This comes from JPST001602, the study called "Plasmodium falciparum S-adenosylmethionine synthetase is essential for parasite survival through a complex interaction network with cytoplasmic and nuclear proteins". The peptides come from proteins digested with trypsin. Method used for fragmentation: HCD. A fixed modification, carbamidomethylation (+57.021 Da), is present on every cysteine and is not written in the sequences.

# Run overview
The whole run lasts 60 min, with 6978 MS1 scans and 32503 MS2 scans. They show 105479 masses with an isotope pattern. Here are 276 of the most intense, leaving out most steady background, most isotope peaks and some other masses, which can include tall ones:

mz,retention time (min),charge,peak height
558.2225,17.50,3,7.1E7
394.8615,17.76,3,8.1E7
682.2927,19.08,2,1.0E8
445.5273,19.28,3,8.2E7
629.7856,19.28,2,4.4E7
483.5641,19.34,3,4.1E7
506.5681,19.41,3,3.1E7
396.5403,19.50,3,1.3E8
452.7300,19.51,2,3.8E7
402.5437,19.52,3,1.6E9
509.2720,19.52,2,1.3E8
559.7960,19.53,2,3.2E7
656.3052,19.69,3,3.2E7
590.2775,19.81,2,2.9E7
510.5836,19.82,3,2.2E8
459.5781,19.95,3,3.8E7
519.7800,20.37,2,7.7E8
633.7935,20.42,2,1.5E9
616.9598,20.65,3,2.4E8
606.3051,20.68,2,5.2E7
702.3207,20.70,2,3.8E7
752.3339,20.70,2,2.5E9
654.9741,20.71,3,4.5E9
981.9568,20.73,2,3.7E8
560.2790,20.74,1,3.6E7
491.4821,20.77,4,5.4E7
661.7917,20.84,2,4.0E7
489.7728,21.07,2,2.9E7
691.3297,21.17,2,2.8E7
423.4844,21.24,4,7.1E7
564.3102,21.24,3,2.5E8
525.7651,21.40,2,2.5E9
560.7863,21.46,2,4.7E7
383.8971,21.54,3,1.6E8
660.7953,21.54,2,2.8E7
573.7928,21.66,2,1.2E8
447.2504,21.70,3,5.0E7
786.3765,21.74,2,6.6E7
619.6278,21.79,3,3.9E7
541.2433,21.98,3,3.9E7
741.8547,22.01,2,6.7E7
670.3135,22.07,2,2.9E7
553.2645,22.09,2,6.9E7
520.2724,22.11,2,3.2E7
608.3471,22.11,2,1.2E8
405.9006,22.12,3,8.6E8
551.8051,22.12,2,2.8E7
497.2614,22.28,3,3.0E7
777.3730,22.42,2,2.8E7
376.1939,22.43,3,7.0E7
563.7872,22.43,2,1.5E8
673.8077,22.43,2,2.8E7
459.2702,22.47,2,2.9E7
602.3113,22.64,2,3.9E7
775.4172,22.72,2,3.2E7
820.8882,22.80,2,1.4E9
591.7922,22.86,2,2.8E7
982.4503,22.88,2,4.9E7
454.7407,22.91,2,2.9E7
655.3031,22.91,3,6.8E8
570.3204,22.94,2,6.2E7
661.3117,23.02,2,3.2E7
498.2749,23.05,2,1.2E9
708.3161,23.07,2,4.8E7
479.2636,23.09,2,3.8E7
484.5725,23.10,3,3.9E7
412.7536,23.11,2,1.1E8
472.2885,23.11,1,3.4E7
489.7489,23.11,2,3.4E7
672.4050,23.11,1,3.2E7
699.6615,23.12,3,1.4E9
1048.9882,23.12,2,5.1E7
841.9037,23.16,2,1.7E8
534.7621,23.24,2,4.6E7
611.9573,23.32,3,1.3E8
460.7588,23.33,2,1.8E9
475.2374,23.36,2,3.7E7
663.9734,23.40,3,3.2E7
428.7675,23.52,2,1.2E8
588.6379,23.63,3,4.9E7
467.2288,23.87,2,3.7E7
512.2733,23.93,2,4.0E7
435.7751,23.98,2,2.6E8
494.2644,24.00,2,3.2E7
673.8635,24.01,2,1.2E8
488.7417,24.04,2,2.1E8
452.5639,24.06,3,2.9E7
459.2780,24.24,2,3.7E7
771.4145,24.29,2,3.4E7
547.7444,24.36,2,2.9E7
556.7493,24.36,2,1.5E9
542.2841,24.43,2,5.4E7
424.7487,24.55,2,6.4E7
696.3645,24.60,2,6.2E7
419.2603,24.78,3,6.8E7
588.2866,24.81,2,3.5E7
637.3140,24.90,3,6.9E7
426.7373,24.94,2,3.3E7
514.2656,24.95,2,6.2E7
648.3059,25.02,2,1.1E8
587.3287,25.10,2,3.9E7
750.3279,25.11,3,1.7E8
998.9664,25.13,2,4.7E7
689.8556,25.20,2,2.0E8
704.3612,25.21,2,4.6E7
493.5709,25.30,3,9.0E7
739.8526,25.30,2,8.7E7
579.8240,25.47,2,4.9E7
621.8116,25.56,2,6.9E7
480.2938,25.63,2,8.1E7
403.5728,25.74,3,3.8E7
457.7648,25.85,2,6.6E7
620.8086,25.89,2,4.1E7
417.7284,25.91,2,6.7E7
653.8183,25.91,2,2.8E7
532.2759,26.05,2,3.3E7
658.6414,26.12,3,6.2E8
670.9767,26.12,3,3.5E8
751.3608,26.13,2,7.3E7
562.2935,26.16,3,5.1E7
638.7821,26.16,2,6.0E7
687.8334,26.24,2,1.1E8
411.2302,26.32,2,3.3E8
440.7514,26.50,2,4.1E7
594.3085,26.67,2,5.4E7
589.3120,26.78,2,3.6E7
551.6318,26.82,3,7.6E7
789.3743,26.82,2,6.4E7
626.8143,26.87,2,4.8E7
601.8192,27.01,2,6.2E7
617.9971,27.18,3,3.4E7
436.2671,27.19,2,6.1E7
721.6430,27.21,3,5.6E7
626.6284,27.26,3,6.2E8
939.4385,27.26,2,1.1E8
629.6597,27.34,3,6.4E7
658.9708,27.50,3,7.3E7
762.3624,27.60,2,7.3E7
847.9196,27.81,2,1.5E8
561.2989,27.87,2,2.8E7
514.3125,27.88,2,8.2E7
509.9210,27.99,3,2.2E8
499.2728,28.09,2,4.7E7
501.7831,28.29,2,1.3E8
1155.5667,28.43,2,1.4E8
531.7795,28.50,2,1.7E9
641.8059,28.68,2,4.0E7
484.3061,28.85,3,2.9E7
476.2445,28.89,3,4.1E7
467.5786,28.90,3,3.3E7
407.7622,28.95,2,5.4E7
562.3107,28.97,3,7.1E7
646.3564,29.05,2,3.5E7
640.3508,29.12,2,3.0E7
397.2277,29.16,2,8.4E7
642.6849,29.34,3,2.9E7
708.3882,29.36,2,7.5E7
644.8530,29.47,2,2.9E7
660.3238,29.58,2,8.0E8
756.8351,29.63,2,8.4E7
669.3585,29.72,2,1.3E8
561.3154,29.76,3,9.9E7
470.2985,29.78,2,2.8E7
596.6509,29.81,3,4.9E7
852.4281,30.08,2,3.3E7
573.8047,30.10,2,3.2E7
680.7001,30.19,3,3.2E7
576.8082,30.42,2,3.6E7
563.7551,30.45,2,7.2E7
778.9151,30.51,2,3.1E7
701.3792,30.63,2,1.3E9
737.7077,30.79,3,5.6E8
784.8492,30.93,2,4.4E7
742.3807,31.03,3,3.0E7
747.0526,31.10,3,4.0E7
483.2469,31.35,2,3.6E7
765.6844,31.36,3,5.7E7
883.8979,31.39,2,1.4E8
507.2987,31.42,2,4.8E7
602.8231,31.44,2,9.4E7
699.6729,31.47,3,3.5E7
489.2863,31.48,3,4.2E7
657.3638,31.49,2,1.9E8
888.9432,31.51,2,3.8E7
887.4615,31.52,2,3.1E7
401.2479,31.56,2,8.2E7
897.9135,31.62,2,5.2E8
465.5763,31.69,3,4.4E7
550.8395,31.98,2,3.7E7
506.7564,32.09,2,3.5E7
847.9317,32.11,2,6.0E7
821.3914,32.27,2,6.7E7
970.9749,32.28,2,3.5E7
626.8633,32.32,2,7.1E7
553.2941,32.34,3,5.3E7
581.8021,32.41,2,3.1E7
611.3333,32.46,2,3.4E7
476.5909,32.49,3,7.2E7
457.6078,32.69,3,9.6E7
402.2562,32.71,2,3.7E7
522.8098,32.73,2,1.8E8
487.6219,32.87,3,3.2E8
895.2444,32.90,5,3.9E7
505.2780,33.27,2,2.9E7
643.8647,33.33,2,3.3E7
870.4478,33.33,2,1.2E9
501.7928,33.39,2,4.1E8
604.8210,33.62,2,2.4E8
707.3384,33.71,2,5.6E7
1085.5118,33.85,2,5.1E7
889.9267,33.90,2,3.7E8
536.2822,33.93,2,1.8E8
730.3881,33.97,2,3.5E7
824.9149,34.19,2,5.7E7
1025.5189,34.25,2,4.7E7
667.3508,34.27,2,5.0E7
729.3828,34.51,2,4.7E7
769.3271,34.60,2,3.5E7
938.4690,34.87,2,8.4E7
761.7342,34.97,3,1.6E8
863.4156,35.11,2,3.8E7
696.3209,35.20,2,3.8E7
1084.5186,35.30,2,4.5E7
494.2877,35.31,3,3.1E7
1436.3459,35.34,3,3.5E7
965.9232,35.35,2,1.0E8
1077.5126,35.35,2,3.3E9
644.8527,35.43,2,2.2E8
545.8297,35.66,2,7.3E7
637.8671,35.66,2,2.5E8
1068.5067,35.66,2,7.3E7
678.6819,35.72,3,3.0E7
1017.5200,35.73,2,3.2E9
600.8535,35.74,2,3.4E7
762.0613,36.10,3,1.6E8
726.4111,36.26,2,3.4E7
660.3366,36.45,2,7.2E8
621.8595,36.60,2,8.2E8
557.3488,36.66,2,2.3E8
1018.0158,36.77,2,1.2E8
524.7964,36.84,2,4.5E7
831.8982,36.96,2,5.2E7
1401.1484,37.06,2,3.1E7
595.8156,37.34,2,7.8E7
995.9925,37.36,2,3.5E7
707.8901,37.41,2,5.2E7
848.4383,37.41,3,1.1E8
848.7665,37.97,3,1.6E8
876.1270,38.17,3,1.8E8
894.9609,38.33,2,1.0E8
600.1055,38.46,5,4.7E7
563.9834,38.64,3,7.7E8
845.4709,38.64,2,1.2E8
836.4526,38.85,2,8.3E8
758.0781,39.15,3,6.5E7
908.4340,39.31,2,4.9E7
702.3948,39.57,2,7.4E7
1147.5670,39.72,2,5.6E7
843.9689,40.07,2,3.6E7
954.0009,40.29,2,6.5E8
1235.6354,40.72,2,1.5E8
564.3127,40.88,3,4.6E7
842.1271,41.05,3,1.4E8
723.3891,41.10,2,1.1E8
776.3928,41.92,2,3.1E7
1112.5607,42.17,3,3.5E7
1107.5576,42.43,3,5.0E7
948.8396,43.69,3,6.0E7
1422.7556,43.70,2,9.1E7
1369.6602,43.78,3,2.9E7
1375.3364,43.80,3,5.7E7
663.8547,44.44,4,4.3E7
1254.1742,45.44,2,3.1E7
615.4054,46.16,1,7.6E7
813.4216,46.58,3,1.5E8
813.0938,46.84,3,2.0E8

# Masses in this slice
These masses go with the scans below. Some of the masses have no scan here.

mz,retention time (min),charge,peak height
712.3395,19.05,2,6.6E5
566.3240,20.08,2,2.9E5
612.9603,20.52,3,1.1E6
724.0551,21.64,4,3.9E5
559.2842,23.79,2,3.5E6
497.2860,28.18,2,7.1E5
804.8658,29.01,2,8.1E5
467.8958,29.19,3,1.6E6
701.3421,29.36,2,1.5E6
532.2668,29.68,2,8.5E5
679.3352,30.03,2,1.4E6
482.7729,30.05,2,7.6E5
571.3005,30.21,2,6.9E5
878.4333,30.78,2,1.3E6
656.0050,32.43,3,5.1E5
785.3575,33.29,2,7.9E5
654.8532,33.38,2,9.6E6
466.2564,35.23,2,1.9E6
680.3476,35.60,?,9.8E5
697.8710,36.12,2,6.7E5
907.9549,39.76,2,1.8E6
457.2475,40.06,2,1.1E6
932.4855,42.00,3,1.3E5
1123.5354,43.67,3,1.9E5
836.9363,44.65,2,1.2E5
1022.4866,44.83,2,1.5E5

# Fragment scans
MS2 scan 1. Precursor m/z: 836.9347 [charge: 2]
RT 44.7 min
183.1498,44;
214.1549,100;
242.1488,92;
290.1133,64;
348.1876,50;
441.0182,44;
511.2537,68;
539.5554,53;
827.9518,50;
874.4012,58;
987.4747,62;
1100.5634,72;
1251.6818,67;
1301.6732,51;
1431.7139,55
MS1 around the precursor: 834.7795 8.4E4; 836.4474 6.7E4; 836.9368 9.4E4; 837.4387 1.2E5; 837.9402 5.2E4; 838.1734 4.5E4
Annotated peaks:
348.19  y(3)
511.25  y(4)
874.40  y(7)
987.47  y(8)
1100.56  y(9)
1431.71  y(12)
242.15  b(2)
214.15  a(2)
Match: QLMSLIIN(deam)TFYSNK - 0.85

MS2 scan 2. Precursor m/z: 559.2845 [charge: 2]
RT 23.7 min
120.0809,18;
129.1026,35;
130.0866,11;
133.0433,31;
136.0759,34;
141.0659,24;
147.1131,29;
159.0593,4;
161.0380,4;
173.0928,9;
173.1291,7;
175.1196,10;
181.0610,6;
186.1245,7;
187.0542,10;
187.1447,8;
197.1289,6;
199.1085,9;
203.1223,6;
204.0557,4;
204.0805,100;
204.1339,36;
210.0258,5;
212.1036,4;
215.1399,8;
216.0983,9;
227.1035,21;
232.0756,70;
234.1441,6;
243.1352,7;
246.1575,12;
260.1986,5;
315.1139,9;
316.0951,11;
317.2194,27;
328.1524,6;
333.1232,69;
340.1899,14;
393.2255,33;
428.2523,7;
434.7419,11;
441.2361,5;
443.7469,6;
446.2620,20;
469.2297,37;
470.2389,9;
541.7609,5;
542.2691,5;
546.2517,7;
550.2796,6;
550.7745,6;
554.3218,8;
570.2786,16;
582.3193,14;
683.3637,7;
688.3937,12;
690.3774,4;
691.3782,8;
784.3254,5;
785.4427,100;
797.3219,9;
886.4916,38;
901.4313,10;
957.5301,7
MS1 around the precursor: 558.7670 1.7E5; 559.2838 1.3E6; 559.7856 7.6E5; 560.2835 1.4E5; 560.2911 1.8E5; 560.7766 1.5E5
Annotated peaks:
147.11  y(1)
204.13  y(2)
317.22  y(3)
446.26  y(4)
688.39  y(6)
785.44  y(7)
393.23  y(7)++
886.49  y(8)
443.75  y(8)++
957.53  y(9)
232.08  b(2)
333.12  b(3)
129.10  y(1)-H2O
130.09  y(1)-NH3
186.12  y(2)-H2O
428.25  y(4)-H2O
434.74  y(8)-H2O++
315.11  b(3)-H2O
133.04  a(1)
204.08  a(2)
550.28  prec-H2O++
550.77  prec-NH3++
173.09  int. AT
199.11  int. TP
215.14  int. EI-CO
227.10  int. PE
243.14  int. EI
328.15  int. TPE
340.19  int. PEI
441.24  int. TPEI
469.23  int. PEIE
582.32  int. PEIEI
Match: CATPEIEIGK - 0.99

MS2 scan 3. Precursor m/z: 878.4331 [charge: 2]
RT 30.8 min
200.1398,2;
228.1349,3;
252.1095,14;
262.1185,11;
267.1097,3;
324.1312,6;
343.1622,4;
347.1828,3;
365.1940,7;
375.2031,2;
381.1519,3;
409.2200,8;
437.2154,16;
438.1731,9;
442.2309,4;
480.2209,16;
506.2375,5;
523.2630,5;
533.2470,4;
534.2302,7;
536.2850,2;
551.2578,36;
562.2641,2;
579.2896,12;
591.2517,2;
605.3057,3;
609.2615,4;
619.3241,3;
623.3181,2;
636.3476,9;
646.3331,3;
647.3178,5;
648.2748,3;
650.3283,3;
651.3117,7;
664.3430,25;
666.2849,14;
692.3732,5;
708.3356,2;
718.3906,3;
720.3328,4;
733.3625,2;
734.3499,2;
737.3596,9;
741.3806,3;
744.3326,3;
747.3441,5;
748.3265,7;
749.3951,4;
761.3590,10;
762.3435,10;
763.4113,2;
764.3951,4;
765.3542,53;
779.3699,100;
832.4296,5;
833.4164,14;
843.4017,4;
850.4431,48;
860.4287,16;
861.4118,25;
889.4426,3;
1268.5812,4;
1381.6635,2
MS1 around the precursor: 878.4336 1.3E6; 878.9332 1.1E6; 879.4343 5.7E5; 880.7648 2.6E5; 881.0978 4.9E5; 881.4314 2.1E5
Annotated peaks:
832.43  y(7)
889.44  y(8)
1268.58  y(11)
1381.66  y(12)
262.12  b(2)
375.20  b(3)
Match: FNIIDTYGNNTLQDK - 0.90

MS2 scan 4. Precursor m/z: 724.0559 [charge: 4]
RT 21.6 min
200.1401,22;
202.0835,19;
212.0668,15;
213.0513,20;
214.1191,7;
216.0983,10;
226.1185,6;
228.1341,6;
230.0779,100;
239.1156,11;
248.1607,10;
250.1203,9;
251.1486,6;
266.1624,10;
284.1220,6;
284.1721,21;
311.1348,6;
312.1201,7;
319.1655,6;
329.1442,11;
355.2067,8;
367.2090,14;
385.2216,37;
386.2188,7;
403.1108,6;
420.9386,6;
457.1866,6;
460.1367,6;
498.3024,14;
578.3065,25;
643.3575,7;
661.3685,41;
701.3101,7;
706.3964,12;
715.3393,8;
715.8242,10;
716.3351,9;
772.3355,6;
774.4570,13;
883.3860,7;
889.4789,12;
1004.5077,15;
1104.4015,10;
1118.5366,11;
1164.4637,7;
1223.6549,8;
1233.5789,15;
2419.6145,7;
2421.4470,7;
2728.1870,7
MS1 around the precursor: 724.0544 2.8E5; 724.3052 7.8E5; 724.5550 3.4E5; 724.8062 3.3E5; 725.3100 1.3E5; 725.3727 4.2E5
Annotated peaks:
248.16  y(2)
385.22  y(3)
498.30  y(4)
661.37  y(5)
774.46  y(6)
889.48  y(7)
1004.51  y(8)
1118.54  y(9)
1233.58  y(10)
230.08  b(2)
329.14  b(3)
367.21  y(3)-H2O
643.36  y(5)-H2O
212.07  b(2)-H2O
213.05  b(2)-NH3
311.13  b(3)-H2O
312.12  b(3)-NH3
202.08  a(2)
200.14  int. NI-CO
214.12  int. NV
228.13  int. NI
239.12  int. HT
251.15  int. IH
403.11  int. DDDG
Match: DNVNIDKDDDGDDDNDNDDIYIHTK - 0.90

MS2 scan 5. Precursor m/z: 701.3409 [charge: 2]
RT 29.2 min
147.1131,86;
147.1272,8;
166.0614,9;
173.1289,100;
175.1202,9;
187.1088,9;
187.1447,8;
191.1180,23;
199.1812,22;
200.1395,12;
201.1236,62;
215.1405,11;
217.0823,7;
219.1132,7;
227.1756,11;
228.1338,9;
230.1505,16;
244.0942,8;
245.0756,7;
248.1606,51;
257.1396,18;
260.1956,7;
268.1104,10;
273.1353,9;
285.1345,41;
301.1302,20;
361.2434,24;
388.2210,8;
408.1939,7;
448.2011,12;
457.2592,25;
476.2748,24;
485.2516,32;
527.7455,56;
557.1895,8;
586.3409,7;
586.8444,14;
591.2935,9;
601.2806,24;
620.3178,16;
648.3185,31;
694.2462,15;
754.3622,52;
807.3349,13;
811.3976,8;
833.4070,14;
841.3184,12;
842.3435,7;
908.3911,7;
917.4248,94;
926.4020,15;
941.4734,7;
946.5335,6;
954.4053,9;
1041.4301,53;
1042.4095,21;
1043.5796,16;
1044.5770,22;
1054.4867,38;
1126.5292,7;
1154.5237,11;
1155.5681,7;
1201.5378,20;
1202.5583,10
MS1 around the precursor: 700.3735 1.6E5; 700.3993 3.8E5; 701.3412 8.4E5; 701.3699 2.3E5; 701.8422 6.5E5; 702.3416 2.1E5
Annotated peaks:
147.11  y(1)
248.16  y(2)
361.24  y(3)
476.27  y(4)
591.29  y(5)
754.36  y(6)
917.42  y(7)
1054.49  y(8)
527.75  y(8)++
601.28  y(9)++
201.12  b(2)
485.25  b(4)
648.32  b(5)
926.40  b(7)
1041.43  b(8)
1154.52  b(9)
230.15  y(2)-H2O
908.39  b(7)-H2O
173.13  a(2)
457.26  a(4)
620.32  a(5)
187.14  int. LT-CO
215.14  int. LT
257.14  int. FH-CO
273.14  int. HY-CO
285.13  int. FH
301.13  int. HY
448.20  int. FHY
557.19  int. YYDD
Match: SLFHYYDDLTK - 0.99

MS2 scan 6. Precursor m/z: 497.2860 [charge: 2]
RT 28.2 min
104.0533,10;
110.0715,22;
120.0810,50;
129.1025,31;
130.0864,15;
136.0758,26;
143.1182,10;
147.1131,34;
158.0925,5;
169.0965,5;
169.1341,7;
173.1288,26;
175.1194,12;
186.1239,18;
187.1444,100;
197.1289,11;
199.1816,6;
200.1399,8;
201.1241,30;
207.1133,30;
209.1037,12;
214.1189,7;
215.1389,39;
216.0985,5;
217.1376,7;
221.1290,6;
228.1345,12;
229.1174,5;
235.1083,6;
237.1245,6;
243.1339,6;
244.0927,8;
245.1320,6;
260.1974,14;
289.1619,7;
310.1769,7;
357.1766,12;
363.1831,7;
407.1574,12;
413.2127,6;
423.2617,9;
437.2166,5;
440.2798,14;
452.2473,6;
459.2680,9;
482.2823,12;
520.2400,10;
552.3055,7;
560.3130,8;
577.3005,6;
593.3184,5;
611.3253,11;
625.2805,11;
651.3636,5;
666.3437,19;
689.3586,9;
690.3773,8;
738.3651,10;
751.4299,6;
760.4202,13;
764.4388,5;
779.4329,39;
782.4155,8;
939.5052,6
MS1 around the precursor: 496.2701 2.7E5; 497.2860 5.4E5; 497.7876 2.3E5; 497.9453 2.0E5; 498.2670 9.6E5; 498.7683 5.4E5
Annotated peaks:
147.11  y(1)
260.20  y(2)
423.26  y(3)
552.31  y(4)
666.34  y(5)
779.43  y(6)
215.14  b(2)
129.10  y(1)-H2O
130.09  y(1)-NH3
197.13  b(2)-H2O
187.14  a(2)
357.18  int. INE
407.16  int. NEY
520.24  int. INEY
136.08  Y immonium
Match: TLINEYIK - 0.99
Probably mixed in: AHLDIAGSLEGHLR (3+, m/z 496.94): y(1) 175.12, b(2) 209.10, b(4) 437.22, y(4) 482.28, y(5) 611.33, y(9) 939.51

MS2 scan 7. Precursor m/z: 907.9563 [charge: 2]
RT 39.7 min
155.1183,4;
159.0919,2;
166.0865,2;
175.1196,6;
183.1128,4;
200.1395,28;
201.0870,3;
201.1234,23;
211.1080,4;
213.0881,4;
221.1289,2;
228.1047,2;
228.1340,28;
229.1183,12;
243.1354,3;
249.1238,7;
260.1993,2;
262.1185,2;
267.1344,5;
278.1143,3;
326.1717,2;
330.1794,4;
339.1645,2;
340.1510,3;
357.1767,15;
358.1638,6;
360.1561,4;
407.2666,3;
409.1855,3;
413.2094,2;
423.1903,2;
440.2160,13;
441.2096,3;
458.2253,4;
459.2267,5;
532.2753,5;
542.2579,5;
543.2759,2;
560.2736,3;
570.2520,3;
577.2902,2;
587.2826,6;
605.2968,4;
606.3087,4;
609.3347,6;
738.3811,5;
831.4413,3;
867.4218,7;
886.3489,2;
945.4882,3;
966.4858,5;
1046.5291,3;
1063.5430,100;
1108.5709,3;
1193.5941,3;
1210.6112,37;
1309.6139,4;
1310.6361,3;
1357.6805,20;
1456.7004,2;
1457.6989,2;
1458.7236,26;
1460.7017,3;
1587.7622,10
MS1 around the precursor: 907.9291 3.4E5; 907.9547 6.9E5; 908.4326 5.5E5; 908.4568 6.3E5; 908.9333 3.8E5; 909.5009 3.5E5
Annotated peaks:
175.12  y(1)
609.33  y(5)
738.38  y(6)
867.42  y(7)
966.49  y(8)
1063.54  y(9)
532.28  y(9)++
1210.61  y(10)
1357.68  y(11)
1458.72  y(12)
1587.76  y(13)
228.13  b(2)
357.18  b(3)
458.23  b(4)
605.30  b(5)
1046.53  y(9)-NH3
1193.59  y(10)-NH3
211.11  b(2)-NH3
339.16  b(3)-H2O
340.15  b(3)-NH3
440.22  b(4)-H2O
587.28  b(5)-H2O
200.14  a(2)
183.11  int. SL-H2O
201.12  int. SL
221.13  int. TF-CO
229.12  int. VE
243.14  int. LE
249.12  int. TF
326.17  int. PVE
358.16  int. VEE
Match: NLETFFPVEESLYAR - 0.99

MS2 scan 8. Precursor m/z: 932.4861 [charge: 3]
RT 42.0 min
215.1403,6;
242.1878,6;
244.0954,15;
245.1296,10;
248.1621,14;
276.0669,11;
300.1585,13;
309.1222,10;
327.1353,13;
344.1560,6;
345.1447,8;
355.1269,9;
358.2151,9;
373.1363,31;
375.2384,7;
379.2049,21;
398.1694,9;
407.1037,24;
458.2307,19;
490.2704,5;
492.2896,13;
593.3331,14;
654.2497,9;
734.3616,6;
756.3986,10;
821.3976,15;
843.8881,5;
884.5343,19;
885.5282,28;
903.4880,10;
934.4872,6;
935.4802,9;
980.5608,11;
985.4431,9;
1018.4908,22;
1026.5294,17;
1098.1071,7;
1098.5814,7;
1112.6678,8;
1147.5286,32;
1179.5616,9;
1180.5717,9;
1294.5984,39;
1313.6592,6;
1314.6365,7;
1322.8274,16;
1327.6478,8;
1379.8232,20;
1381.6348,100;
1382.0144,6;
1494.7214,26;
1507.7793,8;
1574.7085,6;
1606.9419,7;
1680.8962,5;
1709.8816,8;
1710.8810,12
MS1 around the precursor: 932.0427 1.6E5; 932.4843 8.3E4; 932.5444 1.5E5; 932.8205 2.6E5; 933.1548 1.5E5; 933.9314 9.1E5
Annotated peaks: none
Match: none found

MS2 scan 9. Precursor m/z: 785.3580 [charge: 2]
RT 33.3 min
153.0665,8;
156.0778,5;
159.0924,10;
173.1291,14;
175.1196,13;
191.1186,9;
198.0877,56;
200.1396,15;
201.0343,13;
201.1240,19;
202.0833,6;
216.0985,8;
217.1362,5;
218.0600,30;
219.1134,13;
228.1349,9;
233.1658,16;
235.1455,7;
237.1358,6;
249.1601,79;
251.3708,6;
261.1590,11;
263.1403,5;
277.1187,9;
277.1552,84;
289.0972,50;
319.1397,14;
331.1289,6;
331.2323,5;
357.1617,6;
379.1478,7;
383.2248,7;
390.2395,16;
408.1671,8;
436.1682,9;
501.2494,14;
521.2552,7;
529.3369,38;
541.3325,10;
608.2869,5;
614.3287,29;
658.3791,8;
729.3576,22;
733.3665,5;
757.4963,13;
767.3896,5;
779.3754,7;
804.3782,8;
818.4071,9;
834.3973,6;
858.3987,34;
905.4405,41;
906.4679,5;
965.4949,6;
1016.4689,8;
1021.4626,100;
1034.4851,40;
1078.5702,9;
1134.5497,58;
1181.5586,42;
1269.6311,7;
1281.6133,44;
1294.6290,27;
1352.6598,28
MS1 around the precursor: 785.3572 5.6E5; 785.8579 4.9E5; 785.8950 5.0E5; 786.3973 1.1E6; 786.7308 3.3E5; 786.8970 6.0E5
Annotated peaks:
175.12  y(1)
501.25  y(3)
614.33  y(4)
729.36  y(5)
858.40  y(6)
1021.46  y(7)
1134.55  y(8)
1281.61  y(9)
1352.66  y(10)
218.06  b(2)
289.10  b(3)
436.17  b(4)
Match: GCAFLYEDIYYR - 0.99

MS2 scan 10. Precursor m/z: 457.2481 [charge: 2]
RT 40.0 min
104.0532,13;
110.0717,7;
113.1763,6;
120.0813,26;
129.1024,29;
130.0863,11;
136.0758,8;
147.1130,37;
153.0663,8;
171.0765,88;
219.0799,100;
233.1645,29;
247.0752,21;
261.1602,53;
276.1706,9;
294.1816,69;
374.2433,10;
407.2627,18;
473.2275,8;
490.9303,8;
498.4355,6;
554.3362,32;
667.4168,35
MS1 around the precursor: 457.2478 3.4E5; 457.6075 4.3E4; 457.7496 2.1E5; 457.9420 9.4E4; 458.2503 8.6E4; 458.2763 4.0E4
Annotated peaks:
147.11  y(1)
294.18  y(2)
407.26  y(3)
554.34  y(4)
667.42  y(5)
247.08  b(2)
129.10  y(1)-H2O
130.09  y(1)-NH3
276.17  y(2)-H2O
219.08  a(2)
233.16  int. LF-CO
261.16  int. LF
374.24  int. LFI
104.05  M immonium
120.08  F immonium
Match: DMLFIFK - 0.99

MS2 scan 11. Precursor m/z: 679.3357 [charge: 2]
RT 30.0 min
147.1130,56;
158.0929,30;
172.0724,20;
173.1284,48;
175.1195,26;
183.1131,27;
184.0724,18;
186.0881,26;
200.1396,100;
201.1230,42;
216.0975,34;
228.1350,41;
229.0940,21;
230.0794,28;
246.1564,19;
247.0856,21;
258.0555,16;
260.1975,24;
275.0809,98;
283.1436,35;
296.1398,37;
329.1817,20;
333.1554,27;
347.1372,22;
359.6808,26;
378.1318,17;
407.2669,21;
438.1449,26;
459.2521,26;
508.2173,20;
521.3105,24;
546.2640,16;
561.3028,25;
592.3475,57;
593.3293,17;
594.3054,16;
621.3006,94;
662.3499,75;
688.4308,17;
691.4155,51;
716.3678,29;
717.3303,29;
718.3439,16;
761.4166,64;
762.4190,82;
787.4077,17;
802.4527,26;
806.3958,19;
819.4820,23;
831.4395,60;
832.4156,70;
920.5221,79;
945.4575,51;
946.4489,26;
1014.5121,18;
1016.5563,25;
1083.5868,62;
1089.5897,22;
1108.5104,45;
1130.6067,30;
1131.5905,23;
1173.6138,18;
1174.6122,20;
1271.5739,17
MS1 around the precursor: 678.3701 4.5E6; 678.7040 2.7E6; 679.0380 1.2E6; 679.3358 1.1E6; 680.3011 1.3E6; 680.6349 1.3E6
Annotated peaks:
147.11  y(1)
260.20  y(2)
407.27  y(3)
521.31  y(4)
592.35  y(5)
691.42  y(6)
819.48  y(7)
920.52  y(8)
1083.59  y(9)
275.08  b(2)
438.14  b(3)
802.45  y(7)-NH3
258.06  b(2)-NH3
247.09  a(2)
329.18  int. TQV
333.16  int. ANF
Match: NCYTQVANFIK - 0.99
Probably mixed in: SAHPDIPIIGGNVVTSQQAK (3+, m/z 678.03): b(5) 508.22, y(5) 561.30, b(6) 621.30, y(6) 662.35, y(7) 761.42, b(8) 831.44

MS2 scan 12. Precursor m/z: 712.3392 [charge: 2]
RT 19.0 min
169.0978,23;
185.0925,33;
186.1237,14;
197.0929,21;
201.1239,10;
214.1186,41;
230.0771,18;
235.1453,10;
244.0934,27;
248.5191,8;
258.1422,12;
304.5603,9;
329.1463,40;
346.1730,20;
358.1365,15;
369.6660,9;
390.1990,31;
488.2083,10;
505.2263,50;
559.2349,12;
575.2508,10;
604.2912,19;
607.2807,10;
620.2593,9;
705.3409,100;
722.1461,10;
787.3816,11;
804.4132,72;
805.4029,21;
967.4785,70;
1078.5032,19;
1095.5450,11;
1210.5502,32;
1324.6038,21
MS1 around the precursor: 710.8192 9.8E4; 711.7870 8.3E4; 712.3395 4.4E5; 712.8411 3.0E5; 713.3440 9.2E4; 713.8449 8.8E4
Annotated peaks:
390.20  y(3)
505.23  y(4)
604.29  y(5)
705.34  y(6)
804.41  y(7)
967.48  y(8)
1095.55  y(9)
1210.55  y(10)
1324.60  y(11)
214.12  b(2)
329.15  b(3)
620.26  b(5)
258.14  y(2)-H2O
787.38  y(7)-NH3
1078.50  y(9)-NH3
197.09  b(2)-NH3
186.12  a(2)
201.12  int. VT
230.08  int. ND
244.09  int. DQ
358.14  int. NDQ
Match: VNDQYVTVDNEK - 0.99

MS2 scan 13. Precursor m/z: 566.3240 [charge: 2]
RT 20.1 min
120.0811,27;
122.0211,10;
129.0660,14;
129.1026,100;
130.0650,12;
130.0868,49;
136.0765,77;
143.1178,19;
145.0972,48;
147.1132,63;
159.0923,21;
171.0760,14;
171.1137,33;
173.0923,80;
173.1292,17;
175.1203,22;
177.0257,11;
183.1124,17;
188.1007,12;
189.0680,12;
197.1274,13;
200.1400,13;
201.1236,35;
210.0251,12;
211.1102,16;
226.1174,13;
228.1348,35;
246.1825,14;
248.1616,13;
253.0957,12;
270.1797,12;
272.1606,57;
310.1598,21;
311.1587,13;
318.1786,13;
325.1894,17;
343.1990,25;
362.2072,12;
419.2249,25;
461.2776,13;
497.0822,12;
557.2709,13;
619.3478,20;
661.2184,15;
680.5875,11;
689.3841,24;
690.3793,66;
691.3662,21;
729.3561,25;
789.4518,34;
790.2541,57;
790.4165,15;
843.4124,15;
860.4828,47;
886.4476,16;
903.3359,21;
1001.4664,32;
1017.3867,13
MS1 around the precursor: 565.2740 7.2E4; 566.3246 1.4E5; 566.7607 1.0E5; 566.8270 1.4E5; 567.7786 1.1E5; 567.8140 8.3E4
Annotated peaks:
147.11  y(1)
318.18  y(3)
419.22  y(4)
619.35  y(6)
690.38  y(7)
789.45  y(8)
860.48  y(9)
173.09  b(2)
272.16  b(3)
343.20  b(4)
129.10  y(1)-H2O
130.09  y(1)-NH3
325.19  b(4)-H2O
145.10  a(2)
270.18  int. VAV
Match: TAVAVATVTNGK - 0.99

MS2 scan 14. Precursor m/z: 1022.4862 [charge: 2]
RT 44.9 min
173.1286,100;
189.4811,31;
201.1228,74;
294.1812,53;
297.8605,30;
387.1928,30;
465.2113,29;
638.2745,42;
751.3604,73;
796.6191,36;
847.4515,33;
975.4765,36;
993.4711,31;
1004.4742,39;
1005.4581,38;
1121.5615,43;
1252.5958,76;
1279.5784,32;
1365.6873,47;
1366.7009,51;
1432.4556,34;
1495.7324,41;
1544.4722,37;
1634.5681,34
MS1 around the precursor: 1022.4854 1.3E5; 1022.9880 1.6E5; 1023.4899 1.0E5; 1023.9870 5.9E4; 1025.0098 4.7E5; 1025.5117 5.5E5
Annotated peaks:
294.18  y(2)
638.27  y(5)
751.36  y(6)
1121.56  y(9)
1252.60  y(10)
1365.69  y(11)
201.12  b(2)
387.19  b(4)
975.48  y(8)-NH3
173.13  a(2)
1366.70  y(11) 13C
Match: SLADYEIMEQILNDDFK - 0.99

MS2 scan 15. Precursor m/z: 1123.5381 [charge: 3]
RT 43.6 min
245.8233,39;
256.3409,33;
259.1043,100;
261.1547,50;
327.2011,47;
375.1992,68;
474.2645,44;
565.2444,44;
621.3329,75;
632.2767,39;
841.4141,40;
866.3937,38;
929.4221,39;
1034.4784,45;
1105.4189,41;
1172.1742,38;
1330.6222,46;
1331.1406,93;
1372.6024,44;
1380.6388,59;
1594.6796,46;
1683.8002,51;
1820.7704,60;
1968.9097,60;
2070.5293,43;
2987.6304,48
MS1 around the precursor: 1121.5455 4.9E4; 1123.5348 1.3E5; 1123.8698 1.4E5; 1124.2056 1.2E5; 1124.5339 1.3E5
Annotated peaks:
261.15  y(2)
375.20  y(3)
474.26  y(4)
621.33  y(5)
841.41  y(7)
1968.91  y(17)
1330.62  y(23)++
259.10  b(3)
327.20  int. NVI
Match: NSGFGFVSYDNVISAQHAIQFMNGYFVNNK - 0.90

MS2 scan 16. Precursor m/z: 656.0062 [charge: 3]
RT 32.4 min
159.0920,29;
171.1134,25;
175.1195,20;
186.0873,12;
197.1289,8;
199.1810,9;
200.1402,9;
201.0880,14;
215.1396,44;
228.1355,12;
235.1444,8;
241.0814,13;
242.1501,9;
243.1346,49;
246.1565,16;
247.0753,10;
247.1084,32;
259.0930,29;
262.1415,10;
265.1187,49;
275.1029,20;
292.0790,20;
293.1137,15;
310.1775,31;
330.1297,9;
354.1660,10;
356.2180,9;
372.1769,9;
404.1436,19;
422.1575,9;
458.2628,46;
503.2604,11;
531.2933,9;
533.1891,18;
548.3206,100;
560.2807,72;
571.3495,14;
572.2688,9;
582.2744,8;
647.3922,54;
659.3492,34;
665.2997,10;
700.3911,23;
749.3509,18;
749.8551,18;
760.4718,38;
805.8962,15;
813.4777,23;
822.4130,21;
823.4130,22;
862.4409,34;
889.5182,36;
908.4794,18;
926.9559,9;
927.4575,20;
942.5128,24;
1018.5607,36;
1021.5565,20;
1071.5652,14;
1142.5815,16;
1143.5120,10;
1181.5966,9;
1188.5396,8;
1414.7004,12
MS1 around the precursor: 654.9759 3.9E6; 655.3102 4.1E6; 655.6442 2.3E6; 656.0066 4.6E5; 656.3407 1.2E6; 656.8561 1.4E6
Annotated peaks:
310.18  y(2)
572.27  y(4)
749.35  y(12)++
805.90  y(13)++
862.44  y(14)++
926.96  y(15)++
243.13  b(2)
356.22  b(3)
215.14  a(2)
749.86  y(12)++ 13C
927.46  y(15)++ 13C
Match: IELISERPNDNIFDYK - 0.90
Probably mixed in: GLAEEIELPVDK (2+, m/z 656.85): b(2) 171.11, b(3) 242.15, y(2) 262.14, y(4) 458.26, y(5) 571.35, y(6) 700.39, y(7) 813.48, y(8) 942.51, y(9) 1071.57

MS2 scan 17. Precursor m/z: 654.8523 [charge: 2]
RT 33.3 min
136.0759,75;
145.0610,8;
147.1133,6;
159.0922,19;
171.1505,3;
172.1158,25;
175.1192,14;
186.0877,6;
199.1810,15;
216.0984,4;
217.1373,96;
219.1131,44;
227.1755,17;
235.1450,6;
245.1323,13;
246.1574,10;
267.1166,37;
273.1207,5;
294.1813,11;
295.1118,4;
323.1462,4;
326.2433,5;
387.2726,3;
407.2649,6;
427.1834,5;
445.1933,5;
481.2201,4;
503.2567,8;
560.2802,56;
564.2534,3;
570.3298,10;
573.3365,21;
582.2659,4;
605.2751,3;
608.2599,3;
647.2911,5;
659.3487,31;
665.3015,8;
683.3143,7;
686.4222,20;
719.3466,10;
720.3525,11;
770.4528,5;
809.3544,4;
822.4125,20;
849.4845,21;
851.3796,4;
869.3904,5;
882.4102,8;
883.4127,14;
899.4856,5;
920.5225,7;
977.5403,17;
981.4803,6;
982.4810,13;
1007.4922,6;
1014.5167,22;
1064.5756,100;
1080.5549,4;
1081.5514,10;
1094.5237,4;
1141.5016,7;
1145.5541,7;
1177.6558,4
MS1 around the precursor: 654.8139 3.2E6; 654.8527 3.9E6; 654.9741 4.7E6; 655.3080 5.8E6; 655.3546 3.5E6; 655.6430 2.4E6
Annotated peaks:
175.12  y(1)
387.27  y(3)
573.34  y(5)
686.42  y(6)
849.48  y(7)
920.52  y(8)
977.54  y(9)
1064.58  y(10)
1177.66  y(11)
245.13  b(2)
605.28  b(6)-H2O
217.14  a(2)
145.06  int. SG
216.10  int. SGA
136.08  Y immonium
Match: MISGAYLGEIVR - 0.99
Probably mixed in: NAHSATTWSGQYVGGAEAR (3+, m/z 654.98): b(2) 186.09, y(2) 246.16, b(3) 323.15, b(5) 481.22, y(5) 503.26, y(6) 560.28, b(6) 582.27, y(7) 659.35, b(7) 683.31, y(8) 822.41, b(8) 869.39, y(10) 1007.49, y(11) 1094.52, b(11) 1141.50

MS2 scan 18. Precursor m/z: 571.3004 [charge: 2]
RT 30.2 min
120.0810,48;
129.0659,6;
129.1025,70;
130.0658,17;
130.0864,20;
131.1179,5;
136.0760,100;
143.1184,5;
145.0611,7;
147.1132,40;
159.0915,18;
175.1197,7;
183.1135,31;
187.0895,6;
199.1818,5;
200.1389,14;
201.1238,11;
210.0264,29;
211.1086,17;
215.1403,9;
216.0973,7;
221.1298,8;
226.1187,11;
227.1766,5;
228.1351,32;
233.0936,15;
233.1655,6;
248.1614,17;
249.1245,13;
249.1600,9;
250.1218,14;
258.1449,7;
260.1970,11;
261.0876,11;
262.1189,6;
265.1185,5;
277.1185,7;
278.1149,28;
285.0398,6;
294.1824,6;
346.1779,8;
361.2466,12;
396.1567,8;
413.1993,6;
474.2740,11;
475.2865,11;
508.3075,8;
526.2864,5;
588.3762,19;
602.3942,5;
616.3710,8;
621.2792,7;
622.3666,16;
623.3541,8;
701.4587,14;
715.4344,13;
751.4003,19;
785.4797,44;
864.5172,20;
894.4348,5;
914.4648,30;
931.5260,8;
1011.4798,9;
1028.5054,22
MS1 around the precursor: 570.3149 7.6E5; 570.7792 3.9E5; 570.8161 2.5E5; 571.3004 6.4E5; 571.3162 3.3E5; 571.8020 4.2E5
Annotated peaks:
147.11  y(1)
248.16  y(2)
361.25  y(3)
751.40  y(6)
914.46  y(7)
1028.51  y(8)
228.14  b(2)
894.43  b(7)
129.10  y(1)-H2O
130.09  y(1)-NH3
1011.48  y(8)-NH3
211.11  b(2)-NH3
200.14  a(2)
215.14  int. LT
262.12  int. NF
120.08  F immonium
136.08  Y immonium
Match: LNYENFLTK - 0.99
Probably mixed in: YNYLLTNIK (2+, m/z 571.32): y(2) 260.20, b(2) 278.11, y(4) 475.29, y(5) 588.38, y(6) 701.46, y(7) 864.52

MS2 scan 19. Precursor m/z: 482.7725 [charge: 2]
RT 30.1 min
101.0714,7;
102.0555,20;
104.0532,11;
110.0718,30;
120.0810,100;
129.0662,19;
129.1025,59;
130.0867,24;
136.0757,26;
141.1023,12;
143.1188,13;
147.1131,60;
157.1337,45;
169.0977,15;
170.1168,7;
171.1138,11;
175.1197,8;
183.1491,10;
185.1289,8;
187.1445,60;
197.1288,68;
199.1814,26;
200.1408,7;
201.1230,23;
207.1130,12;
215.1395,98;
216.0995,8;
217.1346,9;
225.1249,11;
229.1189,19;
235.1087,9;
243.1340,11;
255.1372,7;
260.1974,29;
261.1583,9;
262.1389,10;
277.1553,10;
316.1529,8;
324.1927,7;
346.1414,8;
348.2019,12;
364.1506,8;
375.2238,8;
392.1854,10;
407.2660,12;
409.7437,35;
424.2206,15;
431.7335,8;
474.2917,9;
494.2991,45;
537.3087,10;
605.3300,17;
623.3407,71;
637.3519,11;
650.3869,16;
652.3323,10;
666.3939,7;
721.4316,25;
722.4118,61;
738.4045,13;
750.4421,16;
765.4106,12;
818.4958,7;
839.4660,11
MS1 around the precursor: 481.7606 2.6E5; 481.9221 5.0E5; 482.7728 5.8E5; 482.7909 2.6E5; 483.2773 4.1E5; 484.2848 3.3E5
Annotated peaks:
147.11  y(1)
260.20  y(2)
407.27  y(3)
494.30  y(4)
623.34  y(5)
722.41  y(6)
243.13  b(2)
129.10  y(1)-H2O
130.09  y(1)-NH3
605.33  y(5)-H2O
225.12  b(2)-H2O
324.19  b(3)-H2O
102.06  a(1)
215.14  a(2)
201.12  int. VE-CO
207.11  int. SF-CO
229.12  int. VE
235.11  int. SF
261.16  int. FL
316.15  int. VES
346.14  int. ESF-H2O
364.15  int. ESF
120.08  F immonium
Match: EIVESFLK - 0.99

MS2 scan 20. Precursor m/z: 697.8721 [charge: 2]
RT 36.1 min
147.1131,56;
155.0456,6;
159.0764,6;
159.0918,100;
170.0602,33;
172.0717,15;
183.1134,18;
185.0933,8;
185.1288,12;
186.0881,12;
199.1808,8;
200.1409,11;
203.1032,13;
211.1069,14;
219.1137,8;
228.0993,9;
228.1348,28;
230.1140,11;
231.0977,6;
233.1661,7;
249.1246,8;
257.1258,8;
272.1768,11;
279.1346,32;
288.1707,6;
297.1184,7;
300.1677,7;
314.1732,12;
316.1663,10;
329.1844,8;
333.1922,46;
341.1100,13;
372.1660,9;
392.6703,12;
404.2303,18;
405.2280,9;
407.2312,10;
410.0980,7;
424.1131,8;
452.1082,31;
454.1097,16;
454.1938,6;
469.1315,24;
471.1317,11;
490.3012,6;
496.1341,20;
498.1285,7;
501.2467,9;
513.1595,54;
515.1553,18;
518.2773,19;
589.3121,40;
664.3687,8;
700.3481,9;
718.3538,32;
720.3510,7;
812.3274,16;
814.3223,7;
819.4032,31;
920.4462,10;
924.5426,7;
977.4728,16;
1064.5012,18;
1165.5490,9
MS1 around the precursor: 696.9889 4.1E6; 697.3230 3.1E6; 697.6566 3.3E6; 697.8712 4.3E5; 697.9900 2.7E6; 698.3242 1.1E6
Annotated peaks:
279.13  y(2)
407.23  y(3)
664.37  y(6)
172.07  b(2)
155.05  b(2)-NH3
341.11  b(4)-NH3
454.19  b(5)-NH3
Match: GNEGLFLSGLKPY - 0.60

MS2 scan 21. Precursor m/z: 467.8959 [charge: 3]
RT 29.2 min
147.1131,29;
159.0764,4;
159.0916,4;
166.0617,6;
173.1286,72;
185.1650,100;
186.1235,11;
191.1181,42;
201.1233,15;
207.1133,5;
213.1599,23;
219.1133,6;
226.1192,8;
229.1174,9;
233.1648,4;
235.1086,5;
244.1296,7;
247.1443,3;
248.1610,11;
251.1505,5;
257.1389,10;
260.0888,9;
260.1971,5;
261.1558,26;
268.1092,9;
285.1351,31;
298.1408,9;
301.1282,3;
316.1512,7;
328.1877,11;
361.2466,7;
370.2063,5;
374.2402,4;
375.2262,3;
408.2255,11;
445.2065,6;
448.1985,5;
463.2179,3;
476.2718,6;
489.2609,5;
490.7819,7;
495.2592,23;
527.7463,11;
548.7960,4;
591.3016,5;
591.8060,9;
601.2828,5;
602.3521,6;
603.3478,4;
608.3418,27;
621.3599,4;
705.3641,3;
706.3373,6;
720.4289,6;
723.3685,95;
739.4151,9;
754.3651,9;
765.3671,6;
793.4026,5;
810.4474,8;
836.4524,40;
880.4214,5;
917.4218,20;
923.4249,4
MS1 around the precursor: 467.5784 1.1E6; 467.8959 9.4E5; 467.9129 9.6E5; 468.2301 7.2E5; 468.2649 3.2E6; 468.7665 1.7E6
The same neutral mass as scan 5, at another charge and at about the same time. The peaks in common include that scan's y(2), y(3), y(4), y(5), y(6), y(7), y(8)++ and y(9)++.
Annotated peaks:
147.11  y(1)
248.16  y(2)
361.25  y(3)
476.27  y(4)
591.30  y(5)
754.37  y(6)
917.42  y(7)
527.75  y(8)++
601.28  y(9)++
201.12  b(2)
173.13  a(2)
448.20  int. FHY
Match: SLFHYYDDLTK - 0.99

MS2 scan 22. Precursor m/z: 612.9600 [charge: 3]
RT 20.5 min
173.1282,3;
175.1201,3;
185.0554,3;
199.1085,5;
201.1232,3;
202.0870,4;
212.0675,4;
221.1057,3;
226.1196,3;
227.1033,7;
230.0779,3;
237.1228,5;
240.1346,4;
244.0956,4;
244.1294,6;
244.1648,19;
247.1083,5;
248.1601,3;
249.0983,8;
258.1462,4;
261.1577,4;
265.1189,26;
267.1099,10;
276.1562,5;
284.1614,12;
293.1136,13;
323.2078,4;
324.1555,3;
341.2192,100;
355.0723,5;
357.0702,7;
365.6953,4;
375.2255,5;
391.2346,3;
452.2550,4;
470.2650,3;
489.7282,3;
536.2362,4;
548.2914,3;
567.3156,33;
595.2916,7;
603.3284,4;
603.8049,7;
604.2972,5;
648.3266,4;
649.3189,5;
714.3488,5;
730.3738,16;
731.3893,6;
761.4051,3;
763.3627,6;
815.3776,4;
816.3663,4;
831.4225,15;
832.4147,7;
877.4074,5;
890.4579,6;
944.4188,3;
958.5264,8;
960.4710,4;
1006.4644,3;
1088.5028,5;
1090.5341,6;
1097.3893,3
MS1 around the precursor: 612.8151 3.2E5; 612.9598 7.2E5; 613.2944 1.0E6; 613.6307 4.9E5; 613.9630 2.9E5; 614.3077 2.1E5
Annotated peaks:
244.16  y(2)
341.22  y(3)
470.27  y(4)
567.32  y(5)
284.16  y(5)++
730.37  y(6)
365.70  y(6)++
831.42  y(7)
960.47  y(8)
293.11  b(2)
536.24  b(4)
649.32  b(5)
763.36  b(6)
877.41  b(7)
323.21  y(3)-H2O
452.26  y(4)-H2O
265.12  a(2)
199.11  int. PE-CO
227.10  int. PE
244.10  int. NE
244.13  int. DK
324.16  int. PEP
Match: YEDKLNNETYPEPPK - 0.99

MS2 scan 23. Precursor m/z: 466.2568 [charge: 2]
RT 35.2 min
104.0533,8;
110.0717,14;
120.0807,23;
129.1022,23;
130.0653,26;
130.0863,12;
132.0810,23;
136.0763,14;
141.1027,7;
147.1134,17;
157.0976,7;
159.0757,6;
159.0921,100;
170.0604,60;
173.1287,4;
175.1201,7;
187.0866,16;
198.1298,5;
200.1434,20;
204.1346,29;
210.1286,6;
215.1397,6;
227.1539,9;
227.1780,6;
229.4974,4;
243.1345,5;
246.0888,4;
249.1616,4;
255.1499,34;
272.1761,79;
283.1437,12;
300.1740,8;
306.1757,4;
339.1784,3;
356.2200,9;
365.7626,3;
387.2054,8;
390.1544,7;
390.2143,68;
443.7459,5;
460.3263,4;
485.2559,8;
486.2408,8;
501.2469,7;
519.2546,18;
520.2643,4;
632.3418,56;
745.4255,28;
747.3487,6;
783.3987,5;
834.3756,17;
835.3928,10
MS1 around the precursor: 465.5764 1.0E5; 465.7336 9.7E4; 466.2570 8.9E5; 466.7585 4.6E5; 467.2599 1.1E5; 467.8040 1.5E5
Annotated peaks:
147.11  y(1)
204.13  y(2)
390.21  y(3)
519.25  y(4)
632.34  y(5)
745.43  y(6)
300.17  b(2)
129.10  y(1)-H2O
130.09  y(1)-NH3
501.25  y(4)-H2O
272.18  a(2)
215.14  int. LE-CO
227.18  int. IL
243.13  int. LE
356.22  int. ILE
159.09  W immonium
Match: WILEWGK - 0.98

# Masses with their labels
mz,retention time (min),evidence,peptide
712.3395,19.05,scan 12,VNDQYVTVDNEK
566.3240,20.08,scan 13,TAVAVATVTNGK
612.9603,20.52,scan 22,YEDKLNNETYPEPPK
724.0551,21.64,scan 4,DNVNIDKDDDGDDDNDNDDIYIHTK
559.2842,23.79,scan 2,CATPEIEIGK
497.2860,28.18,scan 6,TLINEYIK
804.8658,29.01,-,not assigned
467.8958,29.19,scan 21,SLFHYYDDLTK
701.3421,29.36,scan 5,SLFHYYDDLTK
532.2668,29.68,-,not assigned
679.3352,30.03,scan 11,NCYTQVANFIK
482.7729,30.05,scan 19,EIVESFLK
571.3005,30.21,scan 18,LNYENFLTK
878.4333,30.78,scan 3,FNIIDTYGNNTLQDK
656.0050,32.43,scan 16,IELISERPNDNIFDYK
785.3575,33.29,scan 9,GCAFLYEDIYYR
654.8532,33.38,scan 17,MISGAYLGEIVR
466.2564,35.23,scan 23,WILEWGK
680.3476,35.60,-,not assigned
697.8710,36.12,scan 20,GNEGLFLSGLKPY (uncertain)
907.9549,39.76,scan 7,NLETFFPVEESLYAR
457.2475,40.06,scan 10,DMLFIFK
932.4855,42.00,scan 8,not assigned
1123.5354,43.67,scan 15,NSGFGFVSYDNVISAQHAIQFMNGYFVNNK
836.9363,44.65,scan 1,QLMSLIIN(deam)TFYSNK
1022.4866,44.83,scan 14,SLADYEIMEQILNDDFK